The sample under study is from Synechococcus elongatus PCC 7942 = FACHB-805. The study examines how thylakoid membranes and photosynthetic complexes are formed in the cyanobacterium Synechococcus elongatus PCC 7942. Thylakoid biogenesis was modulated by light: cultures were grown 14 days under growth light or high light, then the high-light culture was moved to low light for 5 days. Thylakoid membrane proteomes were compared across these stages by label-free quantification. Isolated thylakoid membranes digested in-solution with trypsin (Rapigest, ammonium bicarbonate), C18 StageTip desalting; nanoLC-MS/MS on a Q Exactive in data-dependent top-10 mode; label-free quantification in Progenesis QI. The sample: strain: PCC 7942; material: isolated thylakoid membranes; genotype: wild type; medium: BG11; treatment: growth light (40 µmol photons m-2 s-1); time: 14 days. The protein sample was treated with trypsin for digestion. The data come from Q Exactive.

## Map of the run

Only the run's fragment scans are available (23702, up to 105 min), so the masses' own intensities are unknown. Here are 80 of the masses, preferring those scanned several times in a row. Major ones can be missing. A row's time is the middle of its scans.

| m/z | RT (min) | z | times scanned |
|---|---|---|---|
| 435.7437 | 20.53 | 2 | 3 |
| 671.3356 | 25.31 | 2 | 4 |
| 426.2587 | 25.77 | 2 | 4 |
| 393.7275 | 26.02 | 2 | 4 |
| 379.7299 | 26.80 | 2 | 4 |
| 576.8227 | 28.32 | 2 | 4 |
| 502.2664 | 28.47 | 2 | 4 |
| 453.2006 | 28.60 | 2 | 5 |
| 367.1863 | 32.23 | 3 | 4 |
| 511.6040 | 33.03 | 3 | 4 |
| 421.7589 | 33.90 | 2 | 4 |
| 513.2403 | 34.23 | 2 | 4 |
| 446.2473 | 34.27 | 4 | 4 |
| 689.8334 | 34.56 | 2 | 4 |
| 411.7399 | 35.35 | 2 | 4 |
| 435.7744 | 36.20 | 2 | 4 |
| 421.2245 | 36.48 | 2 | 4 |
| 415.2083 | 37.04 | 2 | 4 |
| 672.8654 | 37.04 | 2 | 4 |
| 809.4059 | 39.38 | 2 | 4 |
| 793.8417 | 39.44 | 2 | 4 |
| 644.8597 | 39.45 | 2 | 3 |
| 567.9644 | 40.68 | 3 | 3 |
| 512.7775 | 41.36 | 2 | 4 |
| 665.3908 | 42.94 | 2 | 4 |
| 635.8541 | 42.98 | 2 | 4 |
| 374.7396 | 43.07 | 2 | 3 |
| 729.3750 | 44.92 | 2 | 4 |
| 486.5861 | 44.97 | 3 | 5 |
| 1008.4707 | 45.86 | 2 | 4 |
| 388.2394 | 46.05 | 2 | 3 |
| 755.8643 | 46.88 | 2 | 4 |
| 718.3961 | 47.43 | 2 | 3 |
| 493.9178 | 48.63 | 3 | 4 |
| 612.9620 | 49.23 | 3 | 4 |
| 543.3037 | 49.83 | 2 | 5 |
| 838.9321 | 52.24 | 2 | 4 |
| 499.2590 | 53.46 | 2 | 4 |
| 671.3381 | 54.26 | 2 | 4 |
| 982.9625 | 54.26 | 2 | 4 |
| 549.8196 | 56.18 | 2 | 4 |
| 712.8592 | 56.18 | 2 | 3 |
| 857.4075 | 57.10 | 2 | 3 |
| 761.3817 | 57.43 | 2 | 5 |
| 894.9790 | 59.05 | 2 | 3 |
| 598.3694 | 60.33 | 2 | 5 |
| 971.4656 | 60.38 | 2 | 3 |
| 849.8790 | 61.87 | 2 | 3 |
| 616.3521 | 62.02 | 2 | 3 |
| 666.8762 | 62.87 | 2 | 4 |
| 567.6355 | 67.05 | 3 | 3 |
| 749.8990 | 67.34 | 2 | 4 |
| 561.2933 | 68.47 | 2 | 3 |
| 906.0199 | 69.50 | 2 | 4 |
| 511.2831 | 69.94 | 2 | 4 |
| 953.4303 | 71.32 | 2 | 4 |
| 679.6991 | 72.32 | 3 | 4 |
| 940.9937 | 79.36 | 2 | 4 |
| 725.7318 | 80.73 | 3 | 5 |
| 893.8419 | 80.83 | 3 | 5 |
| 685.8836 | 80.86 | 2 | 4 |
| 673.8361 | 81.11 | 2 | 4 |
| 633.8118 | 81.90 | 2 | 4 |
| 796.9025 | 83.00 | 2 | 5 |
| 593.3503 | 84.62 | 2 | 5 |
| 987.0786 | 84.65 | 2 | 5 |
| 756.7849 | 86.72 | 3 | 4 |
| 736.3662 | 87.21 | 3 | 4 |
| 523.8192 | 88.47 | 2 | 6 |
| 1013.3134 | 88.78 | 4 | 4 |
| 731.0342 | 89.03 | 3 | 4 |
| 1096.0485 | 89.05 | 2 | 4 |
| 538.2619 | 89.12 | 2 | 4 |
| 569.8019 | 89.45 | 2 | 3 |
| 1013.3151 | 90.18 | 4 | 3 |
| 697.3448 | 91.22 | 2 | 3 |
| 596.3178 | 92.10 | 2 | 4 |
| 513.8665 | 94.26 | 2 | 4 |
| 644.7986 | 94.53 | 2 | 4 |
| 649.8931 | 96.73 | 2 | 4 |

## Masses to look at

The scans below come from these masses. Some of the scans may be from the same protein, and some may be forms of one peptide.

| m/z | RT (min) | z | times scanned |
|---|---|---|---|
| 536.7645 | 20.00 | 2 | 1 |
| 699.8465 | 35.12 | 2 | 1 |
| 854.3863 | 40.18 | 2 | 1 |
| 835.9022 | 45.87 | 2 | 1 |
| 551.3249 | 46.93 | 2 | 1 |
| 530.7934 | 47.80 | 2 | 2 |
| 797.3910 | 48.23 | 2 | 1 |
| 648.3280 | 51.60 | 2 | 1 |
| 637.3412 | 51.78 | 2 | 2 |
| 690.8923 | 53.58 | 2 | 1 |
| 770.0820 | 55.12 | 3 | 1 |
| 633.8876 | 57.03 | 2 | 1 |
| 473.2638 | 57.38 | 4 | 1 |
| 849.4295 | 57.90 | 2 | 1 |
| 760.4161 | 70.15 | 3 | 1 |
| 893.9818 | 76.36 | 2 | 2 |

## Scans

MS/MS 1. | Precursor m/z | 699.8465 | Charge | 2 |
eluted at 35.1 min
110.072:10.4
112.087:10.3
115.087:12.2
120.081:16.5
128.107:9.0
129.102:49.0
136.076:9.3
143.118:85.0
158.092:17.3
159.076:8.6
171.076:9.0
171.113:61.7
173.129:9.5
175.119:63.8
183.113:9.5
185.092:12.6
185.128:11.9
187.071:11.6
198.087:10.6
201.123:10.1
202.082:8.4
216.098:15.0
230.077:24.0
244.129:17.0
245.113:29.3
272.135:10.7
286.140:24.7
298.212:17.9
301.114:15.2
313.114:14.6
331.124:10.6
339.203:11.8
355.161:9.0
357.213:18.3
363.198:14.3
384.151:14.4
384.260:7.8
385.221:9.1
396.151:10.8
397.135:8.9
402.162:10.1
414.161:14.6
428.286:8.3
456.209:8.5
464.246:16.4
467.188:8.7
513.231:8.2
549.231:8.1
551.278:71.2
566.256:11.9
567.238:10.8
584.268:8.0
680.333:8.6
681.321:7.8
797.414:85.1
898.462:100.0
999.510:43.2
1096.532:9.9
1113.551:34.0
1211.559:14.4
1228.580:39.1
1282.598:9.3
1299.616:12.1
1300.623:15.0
Possible identities:
1. VADNTTVFSTSTR	0.99
Source protein: Aconitate hydratase B (Synpcc7942_0903, Q31PT6)
Fragment matches:
112.087,imm R-17
120.081,imm F
143.118,a2
158.092,y1-17
159.076,int. AD-28
171.113,b2
173.129,int. TV-28
175.119,y1
183.113,int. TV-18
187.071,int. AD
198.087,int. NT-18
201.123,int. TV
202.082,int. DN-28
216.098,int. NT
230.077,int. DN
286.140,b3
301.114,int. ADN
313.114,int. DNT-18
331.124,int. DNT
363.198,y3
402.162,int. ADNT
464.246,y4
551.278,y5
584.268,b6-18
680.333,y6-18
681.321,y6-17
797.414,y7
898.462,y8
999.510,y9
1096.532,y10-17
1113.551,y10
1211.559,y11-17
1228.580,y11
1282.598,y12-17
1299.616,y12
1300.623,y12 isotope

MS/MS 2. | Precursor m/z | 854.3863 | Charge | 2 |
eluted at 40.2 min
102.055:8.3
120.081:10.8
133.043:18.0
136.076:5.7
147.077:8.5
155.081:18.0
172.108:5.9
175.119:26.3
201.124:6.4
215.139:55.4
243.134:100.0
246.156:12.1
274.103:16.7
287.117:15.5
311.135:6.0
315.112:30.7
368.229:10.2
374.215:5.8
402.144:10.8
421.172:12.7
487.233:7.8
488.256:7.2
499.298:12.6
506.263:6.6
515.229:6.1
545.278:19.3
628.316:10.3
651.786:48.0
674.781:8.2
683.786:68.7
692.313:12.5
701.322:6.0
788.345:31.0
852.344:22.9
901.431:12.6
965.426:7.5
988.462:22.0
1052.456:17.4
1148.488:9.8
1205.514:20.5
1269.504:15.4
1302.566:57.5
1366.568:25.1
Possible identities:
1. LEVPGC[+57.0215]SLC[+57.0215]M[+15.9949]GNQAR	0.99
Source protein: Aconitate hydratase B (Synpcc7942_0903, Q31PT6)
Fragment matches:
102.055,imm E
133.043,imm C(cam)
155.081,int. PG
175.119,y1
201.124,int. SL
215.139,a2
243.134,b2
246.156,y2
315.112,int. PGC[+57.0215]
374.215,y3
402.144,int. PGC[+57.0215]S
488.256,y4
515.229,int. PGC[+57.0215]SL
545.278,y5
628.316,y6-64
651.786,y12-64^2
674.781,y12-18^2
683.786,y12^2
692.313,y6
788.345,y7-64
852.344,y7
901.431,y8-64
965.426,y8
988.462,y9-64
1052.456,y9
1148.488,y10-64
1205.514,y11-64
1269.504,y11
1302.566,y12-64
1366.568,y12

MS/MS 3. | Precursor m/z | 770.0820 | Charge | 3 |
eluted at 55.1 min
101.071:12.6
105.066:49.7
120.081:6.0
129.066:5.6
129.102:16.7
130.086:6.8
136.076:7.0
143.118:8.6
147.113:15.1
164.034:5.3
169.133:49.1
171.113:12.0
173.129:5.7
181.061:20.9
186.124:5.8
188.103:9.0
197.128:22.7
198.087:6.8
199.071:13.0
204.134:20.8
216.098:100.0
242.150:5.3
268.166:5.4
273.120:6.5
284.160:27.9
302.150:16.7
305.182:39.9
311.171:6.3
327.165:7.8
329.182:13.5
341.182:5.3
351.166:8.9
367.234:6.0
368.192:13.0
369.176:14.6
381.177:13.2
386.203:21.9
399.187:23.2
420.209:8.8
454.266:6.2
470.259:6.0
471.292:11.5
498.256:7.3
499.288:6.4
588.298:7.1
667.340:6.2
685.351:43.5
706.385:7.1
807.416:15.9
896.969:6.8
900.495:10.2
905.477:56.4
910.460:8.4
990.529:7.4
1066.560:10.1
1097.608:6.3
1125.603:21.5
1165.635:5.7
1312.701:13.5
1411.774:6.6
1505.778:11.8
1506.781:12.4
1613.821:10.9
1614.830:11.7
Possible identities:
1. SQLGLPVSDVFVRPQPPADTGK	0.99
Source protein: Aconitate hydratase B (Synpcc7942_0903, Q31PT6)
Fragment matches:
101.071,imm Q
120.081,imm F
129.102,y1-18
130.086,y1-17
143.118,int. LG-28
147.113,y1
169.133,int. PV-28
171.113,int. LG
186.124,y2-18
188.103,a2
197.128,int. PV
198.087,b2-18
199.071,b2-17
204.134,y2
216.098,b2
242.150,int. QL
268.166,int. GLP
284.160,int. PVS
305.182,y3
311.171,b3-18
329.182,b3
367.234,int. GLPV
368.192,b4-18
369.176,b4-17
381.177,int. PPAD
386.203,b4
399.187,int. PVSD
420.209,y4
471.292,a5
498.256,int. PVSDV
499.288,b5
588.298,y6
667.340,y7-18
685.351,y7
706.385,y13^2
807.416,y15^2
896.969,y17-17^2
900.495,b17-18^2
905.477,y17^2
910.460,y9
990.529,y19^2
1066.560,y10
1125.603,b11-18
1165.635,y11
1312.701,y12
1411.774,y13
1613.821,y15
1614.830,y15 isotope

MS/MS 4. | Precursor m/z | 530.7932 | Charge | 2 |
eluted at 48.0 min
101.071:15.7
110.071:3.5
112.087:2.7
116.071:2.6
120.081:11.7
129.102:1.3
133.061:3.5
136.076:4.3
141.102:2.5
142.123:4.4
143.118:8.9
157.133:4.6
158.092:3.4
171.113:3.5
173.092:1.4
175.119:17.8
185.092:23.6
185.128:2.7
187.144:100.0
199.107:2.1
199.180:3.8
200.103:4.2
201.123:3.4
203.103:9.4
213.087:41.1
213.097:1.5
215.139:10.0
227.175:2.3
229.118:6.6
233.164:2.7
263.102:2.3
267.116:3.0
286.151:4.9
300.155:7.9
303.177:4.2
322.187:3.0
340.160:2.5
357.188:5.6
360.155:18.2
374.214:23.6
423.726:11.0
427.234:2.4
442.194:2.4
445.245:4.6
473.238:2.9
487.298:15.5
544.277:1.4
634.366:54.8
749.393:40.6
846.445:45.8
Possible identities:
1. TLPDFIAQR	0.99
Source protein: Aconitate hydratase B (Synpcc7942_0903, Q31PT6)
Fragment matches:
101.071,imm Q
112.087,imm R-17
120.081,imm F
157.133,int. IA-28
158.092,y1-17
175.119,y1
185.092,int. PD-28
185.128,int. IA
187.144,a2
200.103,int. AQ
213.087,int. PD
215.139,b2
263.102,int. DF
286.151,y2-17
303.177,y2
357.188,y3-17
360.155,int. PDF
374.214,y3
423.726,y7^2
473.238,int. LPDF
487.298,y4
544.277,int. PDFIA
634.366,y5
749.393,y6
846.445,y7

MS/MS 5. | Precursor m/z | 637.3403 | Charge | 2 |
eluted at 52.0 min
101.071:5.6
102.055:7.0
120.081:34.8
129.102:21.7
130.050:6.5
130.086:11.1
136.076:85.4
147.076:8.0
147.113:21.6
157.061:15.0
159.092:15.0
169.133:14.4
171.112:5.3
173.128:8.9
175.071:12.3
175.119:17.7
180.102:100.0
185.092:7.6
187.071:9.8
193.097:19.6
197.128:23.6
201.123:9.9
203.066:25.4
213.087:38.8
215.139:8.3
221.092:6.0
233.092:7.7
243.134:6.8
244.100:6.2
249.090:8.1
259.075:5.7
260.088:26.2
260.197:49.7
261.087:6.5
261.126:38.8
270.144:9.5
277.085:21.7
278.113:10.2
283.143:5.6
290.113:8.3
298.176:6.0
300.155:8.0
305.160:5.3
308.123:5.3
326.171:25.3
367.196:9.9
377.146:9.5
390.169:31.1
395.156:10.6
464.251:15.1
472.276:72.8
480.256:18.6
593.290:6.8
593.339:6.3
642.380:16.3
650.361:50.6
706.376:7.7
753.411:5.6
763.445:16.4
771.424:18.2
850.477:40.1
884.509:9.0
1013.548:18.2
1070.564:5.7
Possible identities:
1. IM[+15.9949]EIEGLPDLK	0.99
Source protein: Aconitate hydratase B (Synpcc7942_0903, Q31PT6)
Fragment matches:
102.055,imm E
129.102,y1-18
130.086,y1-17
147.113,y1
197.128,b2-64
260.197,y2
261.126,b2
300.155,int. IEG
326.171,b3-64
390.169,b3
472.276,y4
642.380,y6
753.411,y7-18
771.424,y7
884.509,y8
1013.548,y9

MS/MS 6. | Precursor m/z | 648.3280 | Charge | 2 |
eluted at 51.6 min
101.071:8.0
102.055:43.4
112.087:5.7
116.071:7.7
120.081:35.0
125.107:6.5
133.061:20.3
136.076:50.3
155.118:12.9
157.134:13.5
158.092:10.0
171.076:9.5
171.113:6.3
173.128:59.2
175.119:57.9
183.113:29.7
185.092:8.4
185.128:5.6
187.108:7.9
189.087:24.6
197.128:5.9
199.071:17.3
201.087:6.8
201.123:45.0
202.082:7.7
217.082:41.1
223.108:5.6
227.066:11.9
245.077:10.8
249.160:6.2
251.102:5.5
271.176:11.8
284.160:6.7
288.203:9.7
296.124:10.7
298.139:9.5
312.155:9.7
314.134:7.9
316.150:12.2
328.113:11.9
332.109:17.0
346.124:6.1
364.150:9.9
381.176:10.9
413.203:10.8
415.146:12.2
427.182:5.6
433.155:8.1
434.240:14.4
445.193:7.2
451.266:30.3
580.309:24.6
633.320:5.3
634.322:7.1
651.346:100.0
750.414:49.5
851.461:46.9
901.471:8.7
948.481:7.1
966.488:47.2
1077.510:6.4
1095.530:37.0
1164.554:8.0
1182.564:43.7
Possible identities:
1. LSEDTVAEYLR	0.99
Source protein: Aconitate hydratase B (Synpcc7942_0903, Q31PT6)
Fragment matches:
102.055,imm E
112.087,imm R-17
136.076,imm Y
158.092,y1-17
171.113,int. VA
173.128,a2
175.119,y1
183.113,b2-18
189.087,int. SE-28
199.071,int. SE-18
201.087,int. AE
201.123,b2
217.082,int. SE
227.066,int. ED-18
245.077,int. ED
271.176,y2-17
288.203,y2
298.139,int. DTV-18
312.155,b3-18
316.150,int. DTV
328.113,int. EDT-18
332.109,int. SED
346.124,int. EDT
364.150,int. AEY
427.182,b4-18
433.155,int. SEDT
434.240,y3-17
445.193,b4
451.266,y3
580.309,y4
634.322,y5-17
651.346,y5
750.414,y6
851.461,y7
948.481,y8-18
966.488,y8
1095.530,y9
1164.554,y10-18
1182.564,y10

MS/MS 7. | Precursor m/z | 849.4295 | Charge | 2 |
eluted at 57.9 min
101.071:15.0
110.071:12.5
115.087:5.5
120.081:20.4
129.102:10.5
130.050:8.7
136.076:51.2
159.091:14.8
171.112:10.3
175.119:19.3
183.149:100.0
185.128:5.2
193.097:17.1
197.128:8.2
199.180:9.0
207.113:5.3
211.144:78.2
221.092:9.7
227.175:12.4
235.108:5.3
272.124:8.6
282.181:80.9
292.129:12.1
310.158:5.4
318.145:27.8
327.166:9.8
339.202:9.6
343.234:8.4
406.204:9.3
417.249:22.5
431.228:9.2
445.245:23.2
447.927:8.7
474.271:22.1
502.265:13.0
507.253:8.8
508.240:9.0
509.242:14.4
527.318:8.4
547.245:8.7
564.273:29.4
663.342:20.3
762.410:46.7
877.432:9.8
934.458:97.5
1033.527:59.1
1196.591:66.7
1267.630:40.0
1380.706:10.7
Possible identities:
1. GYPLAYVGDVVGTGSSR	0.99
Source protein: Aconitate hydratase B (Synpcc7942_0903, Q31PT6)
Fragment matches:
136.076,imm Y
175.119,y1
183.149,int. PL-28
185.128,int. LA
193.097,a2
207.113,int. AY-28
211.144,int. PL
221.092,b2
235.108,int. AY
272.124,int. VGD
282.181,int. PLA
318.145,b3
406.204,y4
431.228,b4
445.245,int. YPLA
474.271,a5
502.265,b5
507.253,y5
547.245,y6-17
564.273,y6
663.342,y7
762.410,y8
877.432,y9
934.458,y10
1033.527,y11
1196.591,y12
1267.630,y13
1380.706,y14

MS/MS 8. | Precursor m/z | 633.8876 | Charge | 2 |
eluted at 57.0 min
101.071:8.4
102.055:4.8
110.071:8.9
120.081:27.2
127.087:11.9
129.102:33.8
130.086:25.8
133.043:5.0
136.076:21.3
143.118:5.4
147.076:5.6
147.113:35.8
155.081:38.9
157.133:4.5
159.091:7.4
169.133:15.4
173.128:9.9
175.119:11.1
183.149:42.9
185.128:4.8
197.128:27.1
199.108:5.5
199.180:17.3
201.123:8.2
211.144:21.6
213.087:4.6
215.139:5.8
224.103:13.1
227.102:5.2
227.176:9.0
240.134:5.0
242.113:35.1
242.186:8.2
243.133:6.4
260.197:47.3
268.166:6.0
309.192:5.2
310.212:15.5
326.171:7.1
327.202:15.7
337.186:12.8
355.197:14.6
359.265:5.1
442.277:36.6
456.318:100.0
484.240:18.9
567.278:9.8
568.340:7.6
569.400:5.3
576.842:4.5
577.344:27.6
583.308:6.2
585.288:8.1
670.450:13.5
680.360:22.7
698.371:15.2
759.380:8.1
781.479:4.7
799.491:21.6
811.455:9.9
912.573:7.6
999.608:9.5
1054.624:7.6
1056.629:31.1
Possible identities:
1. LPGSLETIPVLK	0.99
Source protein: Aconitate hydratase B (Synpcc7942_0903, Q31PT6)
Fragment matches:
102.055,imm E
127.087,int. PG-28
129.102,y1-18
130.086,y1-17
147.113,y1
155.081,int. PG
169.133,int. PV-28
173.128,int. SL-28
183.149,a2
197.128,int. PV
201.123,int. SL
211.144,b2
215.139,int. TI
224.103,int. PGS-18
242.113,int. PGS
242.186,y2-18
243.133,int. LE
260.197,y2
268.166,b3
310.212,int. IPV
327.202,a4
337.186,b4-18
355.197,b4
359.265,y3
456.318,y4
484.240,int. PGSLE
568.340,y11-18^2
569.400,y5
577.344,y11^2
585.288,int. PGSLET
670.450,y6
680.360,b7-18
698.371,b7
781.479,y7-18
799.491,y7
811.455,b8
912.573,y8
999.608,y9
1056.629,y10

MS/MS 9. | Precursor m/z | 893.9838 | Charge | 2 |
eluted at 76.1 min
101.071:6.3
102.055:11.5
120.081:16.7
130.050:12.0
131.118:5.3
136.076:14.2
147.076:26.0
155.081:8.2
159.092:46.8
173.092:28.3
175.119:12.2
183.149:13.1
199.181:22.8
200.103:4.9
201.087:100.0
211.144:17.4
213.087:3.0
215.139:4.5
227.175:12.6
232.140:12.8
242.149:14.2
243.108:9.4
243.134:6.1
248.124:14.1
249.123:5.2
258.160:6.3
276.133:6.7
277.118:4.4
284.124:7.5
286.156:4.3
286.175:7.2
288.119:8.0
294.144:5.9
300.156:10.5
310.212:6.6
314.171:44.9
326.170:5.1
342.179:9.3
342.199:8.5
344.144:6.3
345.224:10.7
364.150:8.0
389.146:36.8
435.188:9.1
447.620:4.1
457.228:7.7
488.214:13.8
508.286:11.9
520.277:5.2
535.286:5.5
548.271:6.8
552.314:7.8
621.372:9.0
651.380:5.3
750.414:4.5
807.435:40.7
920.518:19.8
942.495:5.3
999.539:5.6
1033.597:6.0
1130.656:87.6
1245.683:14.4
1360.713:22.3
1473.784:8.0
Possible identities:
1. AELLDDPLLGELYLGR	0.99
Source protein: ATPase (Synpcc7942_0815, Q31Q22)
Fragment matches:
102.055,imm E
136.076,imm Y
173.092,a2
175.119,y1
183.149,int. PL-28
199.181,int. LL-28
201.087,b2
211.144,int. PL
213.087,int. DP
215.139,int. EL-28
227.175,int. LL
232.140,y2
243.134,int. EL
286.175,a3
300.156,int. LGE
314.171,b3
326.170,int. DPL
342.199,int. LLD
344.144,int. LDD
345.224,y3
457.228,int. LLDD
508.286,y4
621.372,y5
750.414,y6
807.435,y7
920.518,y8
1033.597,y9
1130.656,y10
1245.683,y11
1360.713,y12
1473.784,y13

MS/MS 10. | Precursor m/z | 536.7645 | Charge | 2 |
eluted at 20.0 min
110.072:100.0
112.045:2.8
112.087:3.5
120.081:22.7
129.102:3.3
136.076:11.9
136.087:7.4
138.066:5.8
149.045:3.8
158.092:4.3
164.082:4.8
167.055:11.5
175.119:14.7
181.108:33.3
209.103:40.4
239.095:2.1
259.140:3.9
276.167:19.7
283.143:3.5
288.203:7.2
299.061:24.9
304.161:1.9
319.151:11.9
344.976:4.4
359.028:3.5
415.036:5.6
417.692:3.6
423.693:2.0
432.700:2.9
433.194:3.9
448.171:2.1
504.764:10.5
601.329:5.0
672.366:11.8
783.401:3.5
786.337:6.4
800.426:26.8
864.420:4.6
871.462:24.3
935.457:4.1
Possible identities:
1. HAQAM[+15.9949]LETR	0.99
Source protein: Aconitate hydratase B (Synpcc7942_0903, Q31PT6)
Fragment matches:
110.072,imm H
112.087,imm R-17
158.092,y1-17
175.119,y1
181.108,a2
209.103,b2
259.140,y2-17
276.167,y2
319.151,b3-18
504.764,parent-64^2
601.329,y5-64
672.366,y6-64
800.426,y7-64
864.420,y7
871.462,y8-64
935.457,y8

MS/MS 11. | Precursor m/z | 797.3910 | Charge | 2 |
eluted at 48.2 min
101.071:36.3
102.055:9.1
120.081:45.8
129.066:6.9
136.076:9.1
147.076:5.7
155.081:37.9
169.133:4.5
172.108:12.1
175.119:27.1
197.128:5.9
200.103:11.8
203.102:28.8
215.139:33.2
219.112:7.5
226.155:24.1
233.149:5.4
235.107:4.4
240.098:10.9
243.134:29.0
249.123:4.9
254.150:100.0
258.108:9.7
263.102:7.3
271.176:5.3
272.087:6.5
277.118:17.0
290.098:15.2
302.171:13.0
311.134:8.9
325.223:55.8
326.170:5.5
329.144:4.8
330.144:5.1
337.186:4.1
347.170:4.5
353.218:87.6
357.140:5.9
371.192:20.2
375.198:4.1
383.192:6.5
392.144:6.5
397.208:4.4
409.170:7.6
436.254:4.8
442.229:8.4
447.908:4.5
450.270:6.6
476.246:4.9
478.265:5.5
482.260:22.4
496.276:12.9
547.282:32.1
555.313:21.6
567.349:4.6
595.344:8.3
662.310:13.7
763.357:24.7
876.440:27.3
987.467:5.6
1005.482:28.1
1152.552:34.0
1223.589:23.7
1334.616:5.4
Possible identities:
1. LEQAFELTDATAER	0.99
Source protein: Aconitate hydratase B (Synpcc7942_0903, Q31PT6)
Fragment matches:
101.071,imm Q
102.055,imm E
120.081,imm F
175.119,y1
215.139,a2
243.134,b2
311.134,int. EQA-18
329.144,int. EQA
347.170,int. QAF
371.192,b3
375.198,y3
442.229,b4
476.246,y4
547.282,y5
662.310,y6
763.357,y7
876.440,y8
987.467,y9-18
1005.482,y9
1152.552,y10
1223.589,y11
1334.616,y12-17

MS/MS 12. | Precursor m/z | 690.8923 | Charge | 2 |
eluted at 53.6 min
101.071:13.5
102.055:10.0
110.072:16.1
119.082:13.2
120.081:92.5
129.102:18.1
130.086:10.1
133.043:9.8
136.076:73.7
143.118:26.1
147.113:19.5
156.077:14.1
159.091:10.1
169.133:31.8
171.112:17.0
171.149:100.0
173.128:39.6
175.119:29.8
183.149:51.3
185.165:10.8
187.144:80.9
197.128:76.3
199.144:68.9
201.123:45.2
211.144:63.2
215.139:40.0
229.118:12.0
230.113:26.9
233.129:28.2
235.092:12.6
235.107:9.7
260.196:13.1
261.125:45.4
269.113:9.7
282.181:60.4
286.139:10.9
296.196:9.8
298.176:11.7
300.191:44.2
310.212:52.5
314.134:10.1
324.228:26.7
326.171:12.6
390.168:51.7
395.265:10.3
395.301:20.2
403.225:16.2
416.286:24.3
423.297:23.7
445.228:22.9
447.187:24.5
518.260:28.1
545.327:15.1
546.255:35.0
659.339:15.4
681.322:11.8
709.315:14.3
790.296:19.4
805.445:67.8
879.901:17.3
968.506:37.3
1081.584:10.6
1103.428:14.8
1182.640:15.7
Possible identities:
1. VVTIYPYEGVIK	0.99
Source protein: Aconitate hydratase B (Synpcc7942_0903, Q31PT6)
Fragment matches:
102.055,imm E
129.102,y1-18
130.086,y1-17
136.076,imm Y
147.113,y1
171.149,a2
199.144,b2
260.196,y2
282.181,b3-18
286.139,int. EGV
300.191,b3
390.168,int. PYE
395.265,b4-18
403.225,y7^2
416.286,y4
447.187,int. PYEG
545.327,y5
546.255,int. PYEGV
659.339,int. PYEGVI
805.445,y7
968.506,y8
1081.584,y9
1182.640,y10

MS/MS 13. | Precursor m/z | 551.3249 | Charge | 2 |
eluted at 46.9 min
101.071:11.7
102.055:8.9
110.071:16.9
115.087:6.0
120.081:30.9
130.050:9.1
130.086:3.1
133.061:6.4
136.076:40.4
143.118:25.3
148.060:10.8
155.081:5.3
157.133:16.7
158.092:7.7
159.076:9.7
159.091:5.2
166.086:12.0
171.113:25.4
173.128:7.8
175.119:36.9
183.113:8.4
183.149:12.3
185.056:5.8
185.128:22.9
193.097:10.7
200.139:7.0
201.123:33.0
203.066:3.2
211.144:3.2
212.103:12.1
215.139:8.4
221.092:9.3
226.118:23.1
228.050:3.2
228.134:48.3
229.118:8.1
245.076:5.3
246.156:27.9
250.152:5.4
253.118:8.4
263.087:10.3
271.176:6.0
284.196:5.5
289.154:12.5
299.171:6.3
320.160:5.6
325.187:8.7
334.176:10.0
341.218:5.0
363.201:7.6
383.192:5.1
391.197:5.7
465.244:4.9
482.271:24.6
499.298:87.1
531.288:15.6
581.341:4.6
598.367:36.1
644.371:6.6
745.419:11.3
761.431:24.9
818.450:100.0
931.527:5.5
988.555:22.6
Possible identities:
1. LGIGYVPQVR	0.99
Source protein: ATPase (Synpcc7942_0815, Q31Q22)
Fragment matches:
101.071,imm Q
136.076,imm Y
143.118,a2
158.092,y1-17
171.113,b2
175.119,y1
193.097,int. GY-28
200.139,int. QV-28
221.092,int. GY
226.118,int. PQ
228.134,int. QV
284.196,b3
320.160,int. GYV
325.187,int. VPQ
334.176,int. IGY
341.218,b4
391.197,int. GIGY
482.271,y4-17
499.298,y4
581.341,y5-17
598.367,y5
761.431,y6
818.450,y7
931.527,y8
988.555,y9

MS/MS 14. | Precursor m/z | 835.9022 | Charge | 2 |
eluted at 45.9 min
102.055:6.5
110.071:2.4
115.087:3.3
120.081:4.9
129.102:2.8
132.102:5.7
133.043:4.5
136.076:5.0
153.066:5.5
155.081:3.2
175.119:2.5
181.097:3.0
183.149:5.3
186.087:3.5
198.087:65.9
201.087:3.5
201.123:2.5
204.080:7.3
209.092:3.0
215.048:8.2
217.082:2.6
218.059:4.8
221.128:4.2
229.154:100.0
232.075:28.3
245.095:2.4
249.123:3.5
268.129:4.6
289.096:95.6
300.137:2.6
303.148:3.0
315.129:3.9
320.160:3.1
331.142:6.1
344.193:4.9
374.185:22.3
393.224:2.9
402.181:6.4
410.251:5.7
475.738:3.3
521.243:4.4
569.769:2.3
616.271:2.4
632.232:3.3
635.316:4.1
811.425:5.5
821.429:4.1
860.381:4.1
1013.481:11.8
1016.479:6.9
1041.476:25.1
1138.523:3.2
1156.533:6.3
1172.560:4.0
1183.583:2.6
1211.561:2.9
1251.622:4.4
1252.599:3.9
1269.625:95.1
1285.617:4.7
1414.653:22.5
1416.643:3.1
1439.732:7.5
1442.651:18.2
Possible identities:
1. AC[+57.0215]GLPGVRPGTSC[+57.0215]EPI	0.99
Source protein: Aconitate hydratase B (Synpcc7942_0903, Q31PT6)
Fragment matches:
102.055,imm E
132.102,y1
133.043,imm C(cam)
155.081,int. PG
204.080,a2
218.059,int. C[+57.0215]G
229.154,y2
232.075,b2
289.096,b3
331.142,int. C[+57.0215]GL
374.185,a4
402.181,b4
410.251,int. PGVR
632.232,int. PGTSC[+57.0215]E
635.316,y12^2
811.425,b8
860.381,y8
1016.479,y9
1251.622,y12-18
1252.599,y12-17
1269.625,y12
1414.653,a14
1439.732,y14
1442.651,b14

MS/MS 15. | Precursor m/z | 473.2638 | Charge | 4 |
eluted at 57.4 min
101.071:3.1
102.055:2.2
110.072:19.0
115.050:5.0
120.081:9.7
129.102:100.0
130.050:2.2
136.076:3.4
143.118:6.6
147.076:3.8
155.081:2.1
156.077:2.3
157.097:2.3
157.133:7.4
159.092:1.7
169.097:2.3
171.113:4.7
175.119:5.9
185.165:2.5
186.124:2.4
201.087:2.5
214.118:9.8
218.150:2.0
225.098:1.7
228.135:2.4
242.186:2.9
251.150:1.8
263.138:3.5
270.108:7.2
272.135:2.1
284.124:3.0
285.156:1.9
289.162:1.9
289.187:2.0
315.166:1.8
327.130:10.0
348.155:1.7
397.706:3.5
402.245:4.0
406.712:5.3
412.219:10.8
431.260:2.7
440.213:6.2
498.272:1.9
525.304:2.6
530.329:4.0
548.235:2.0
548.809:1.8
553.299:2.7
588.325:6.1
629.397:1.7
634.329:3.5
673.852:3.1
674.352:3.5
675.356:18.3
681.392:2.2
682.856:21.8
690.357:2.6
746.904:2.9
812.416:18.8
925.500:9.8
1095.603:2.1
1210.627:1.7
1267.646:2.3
Possible identities:
1. GGVALKPGDGIIHSWLNR	0.99
Source protein: Aconitate hydratase B (Synpcc7942_0903, Q31PT6)
Fragment matches:
110.072,imm H
115.050,b2
129.102,int. GV-28
143.118,int. VA-28
155.081,int. PG
157.097,int. GV
159.092,imm W
171.113,int. VA
175.119,y1
186.124,a3
214.118,b3
225.098,int. HS
228.135,int. LN
242.186,int. LK
251.150,int. IH
270.108,int. PGD
272.135,y2-17
285.156,b4
289.162,y2
327.130,int. PGDG
397.706,y6-18^2
402.245,y3
406.712,y6^2
440.213,int. PGDGI
498.272,y13^3
553.299,int. PGDGII
588.325,y4
634.329,y11^2
673.852,y12-18^2
674.352,y12-18^2 isotope
675.356,y5
682.856,y12^2
746.904,y13^2
812.416,y6
925.500,y7
1095.603,y9
1210.627,y10
1267.646,y11

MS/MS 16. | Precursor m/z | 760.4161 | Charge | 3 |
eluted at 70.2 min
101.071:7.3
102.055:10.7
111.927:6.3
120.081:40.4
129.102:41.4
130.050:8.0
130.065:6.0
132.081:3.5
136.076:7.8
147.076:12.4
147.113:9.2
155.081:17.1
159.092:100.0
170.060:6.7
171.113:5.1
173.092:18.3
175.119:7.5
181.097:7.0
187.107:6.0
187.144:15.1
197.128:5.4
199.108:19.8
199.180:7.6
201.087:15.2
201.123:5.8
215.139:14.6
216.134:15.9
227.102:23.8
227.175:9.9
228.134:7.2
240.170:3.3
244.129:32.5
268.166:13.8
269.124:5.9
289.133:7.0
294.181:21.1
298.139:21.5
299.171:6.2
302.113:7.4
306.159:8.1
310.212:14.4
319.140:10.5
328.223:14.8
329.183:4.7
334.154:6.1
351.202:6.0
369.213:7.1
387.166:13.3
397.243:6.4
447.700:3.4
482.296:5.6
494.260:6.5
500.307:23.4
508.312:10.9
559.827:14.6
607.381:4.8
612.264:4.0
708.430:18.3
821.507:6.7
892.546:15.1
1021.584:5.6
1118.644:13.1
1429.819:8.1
Possible identities:
1. AEWFTSKPTLPEAITVTIFK	0.99
Source protein: Aconitate hydratase B (Synpcc7942_0903, Q31PT6)
Fragment matches:
102.055,imm E
120.081,imm F
129.102,y1-18
147.113,y1
159.092,imm W
173.092,a2
201.087,b2
294.181,y2
298.139,int. PEA
387.166,b3
508.312,y4
559.827,y10^2
607.381,y5
708.430,y6
821.507,y7
892.546,y8
1021.584,y9
1118.644,y10
1429.819,y13

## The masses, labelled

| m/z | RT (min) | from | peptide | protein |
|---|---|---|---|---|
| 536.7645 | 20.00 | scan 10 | HAQAM[+15.9949]LETR | Aconitate hydratase B (Q31PT6) |
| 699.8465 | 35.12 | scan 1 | VADNTTVFSTSTR | Aconitate hydratase B (Q31PT6) |
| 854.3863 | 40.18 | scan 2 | LEVPGC[+57.0215]SLC[+57.0215]M[+15.9949]GNQAR | Aconitate hydratase B (Q31PT6) |
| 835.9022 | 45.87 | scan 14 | AC[+57.0215]GLPGVRPGTSC[+57.0215]EPI | Aconitate hydratase B (Q31PT6) |
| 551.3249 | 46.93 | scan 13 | LGIGYVPQVR | ATPase (Q31Q22) |
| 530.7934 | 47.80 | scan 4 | TLPDFIAQR | Aconitate hydratase B (Q31PT6) |
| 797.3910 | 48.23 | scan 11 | LEQAFELTDATAER | Aconitate hydratase B (Q31PT6) |
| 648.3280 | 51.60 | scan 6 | LSEDTVAEYLR | Aconitate hydratase B (Q31PT6) |
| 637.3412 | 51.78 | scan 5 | IM[+15.9949]EIEGLPDLK | Aconitate hydratase B (Q31PT6) |
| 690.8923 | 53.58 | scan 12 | VVTIYPYEGVIK | Aconitate hydratase B (Q31PT6) |
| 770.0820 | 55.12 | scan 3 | SQLGLPVSDVFVRPQPPADTGK | Aconitate hydratase B (Q31PT6) |
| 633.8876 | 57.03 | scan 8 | LPGSLETIPVLK | Aconitate hydratase B (Q31PT6) |
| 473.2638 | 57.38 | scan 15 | GGVALKPGDGIIHSWLNR | Aconitate hydratase B (Q31PT6) |
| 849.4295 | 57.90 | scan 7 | GYPLAYVGDVVGTGSSR | Aconitate hydratase B (Q31PT6) |
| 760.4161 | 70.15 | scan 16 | AEWFTSKPTLPEAITVTIFK | Aconitate hydratase B (Q31PT6) |
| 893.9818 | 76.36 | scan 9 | AELLDDPLLGELYLGR | ATPase (Q31Q22) |

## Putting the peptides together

- Scans 1, 2, 3, 4, 5, 6, 7, 8, 10, 11, 12, 14, 15 and 16: 14 peptides of Aconitate hydratase B (Synpcc7942_0903, Q31PT6). These scans cover residues 154-173, 198-218, 221-237, 297-308, 349-370, 382-397, 449-475, 568-592, 601-611 and 753-780 of its 861 residues.
- Scans 9 and 13: 2 peptides of ATPase (Synpcc7942_0815, Q31Q22). These scans cover residues 82-91 and 224-239 of its 243 residues.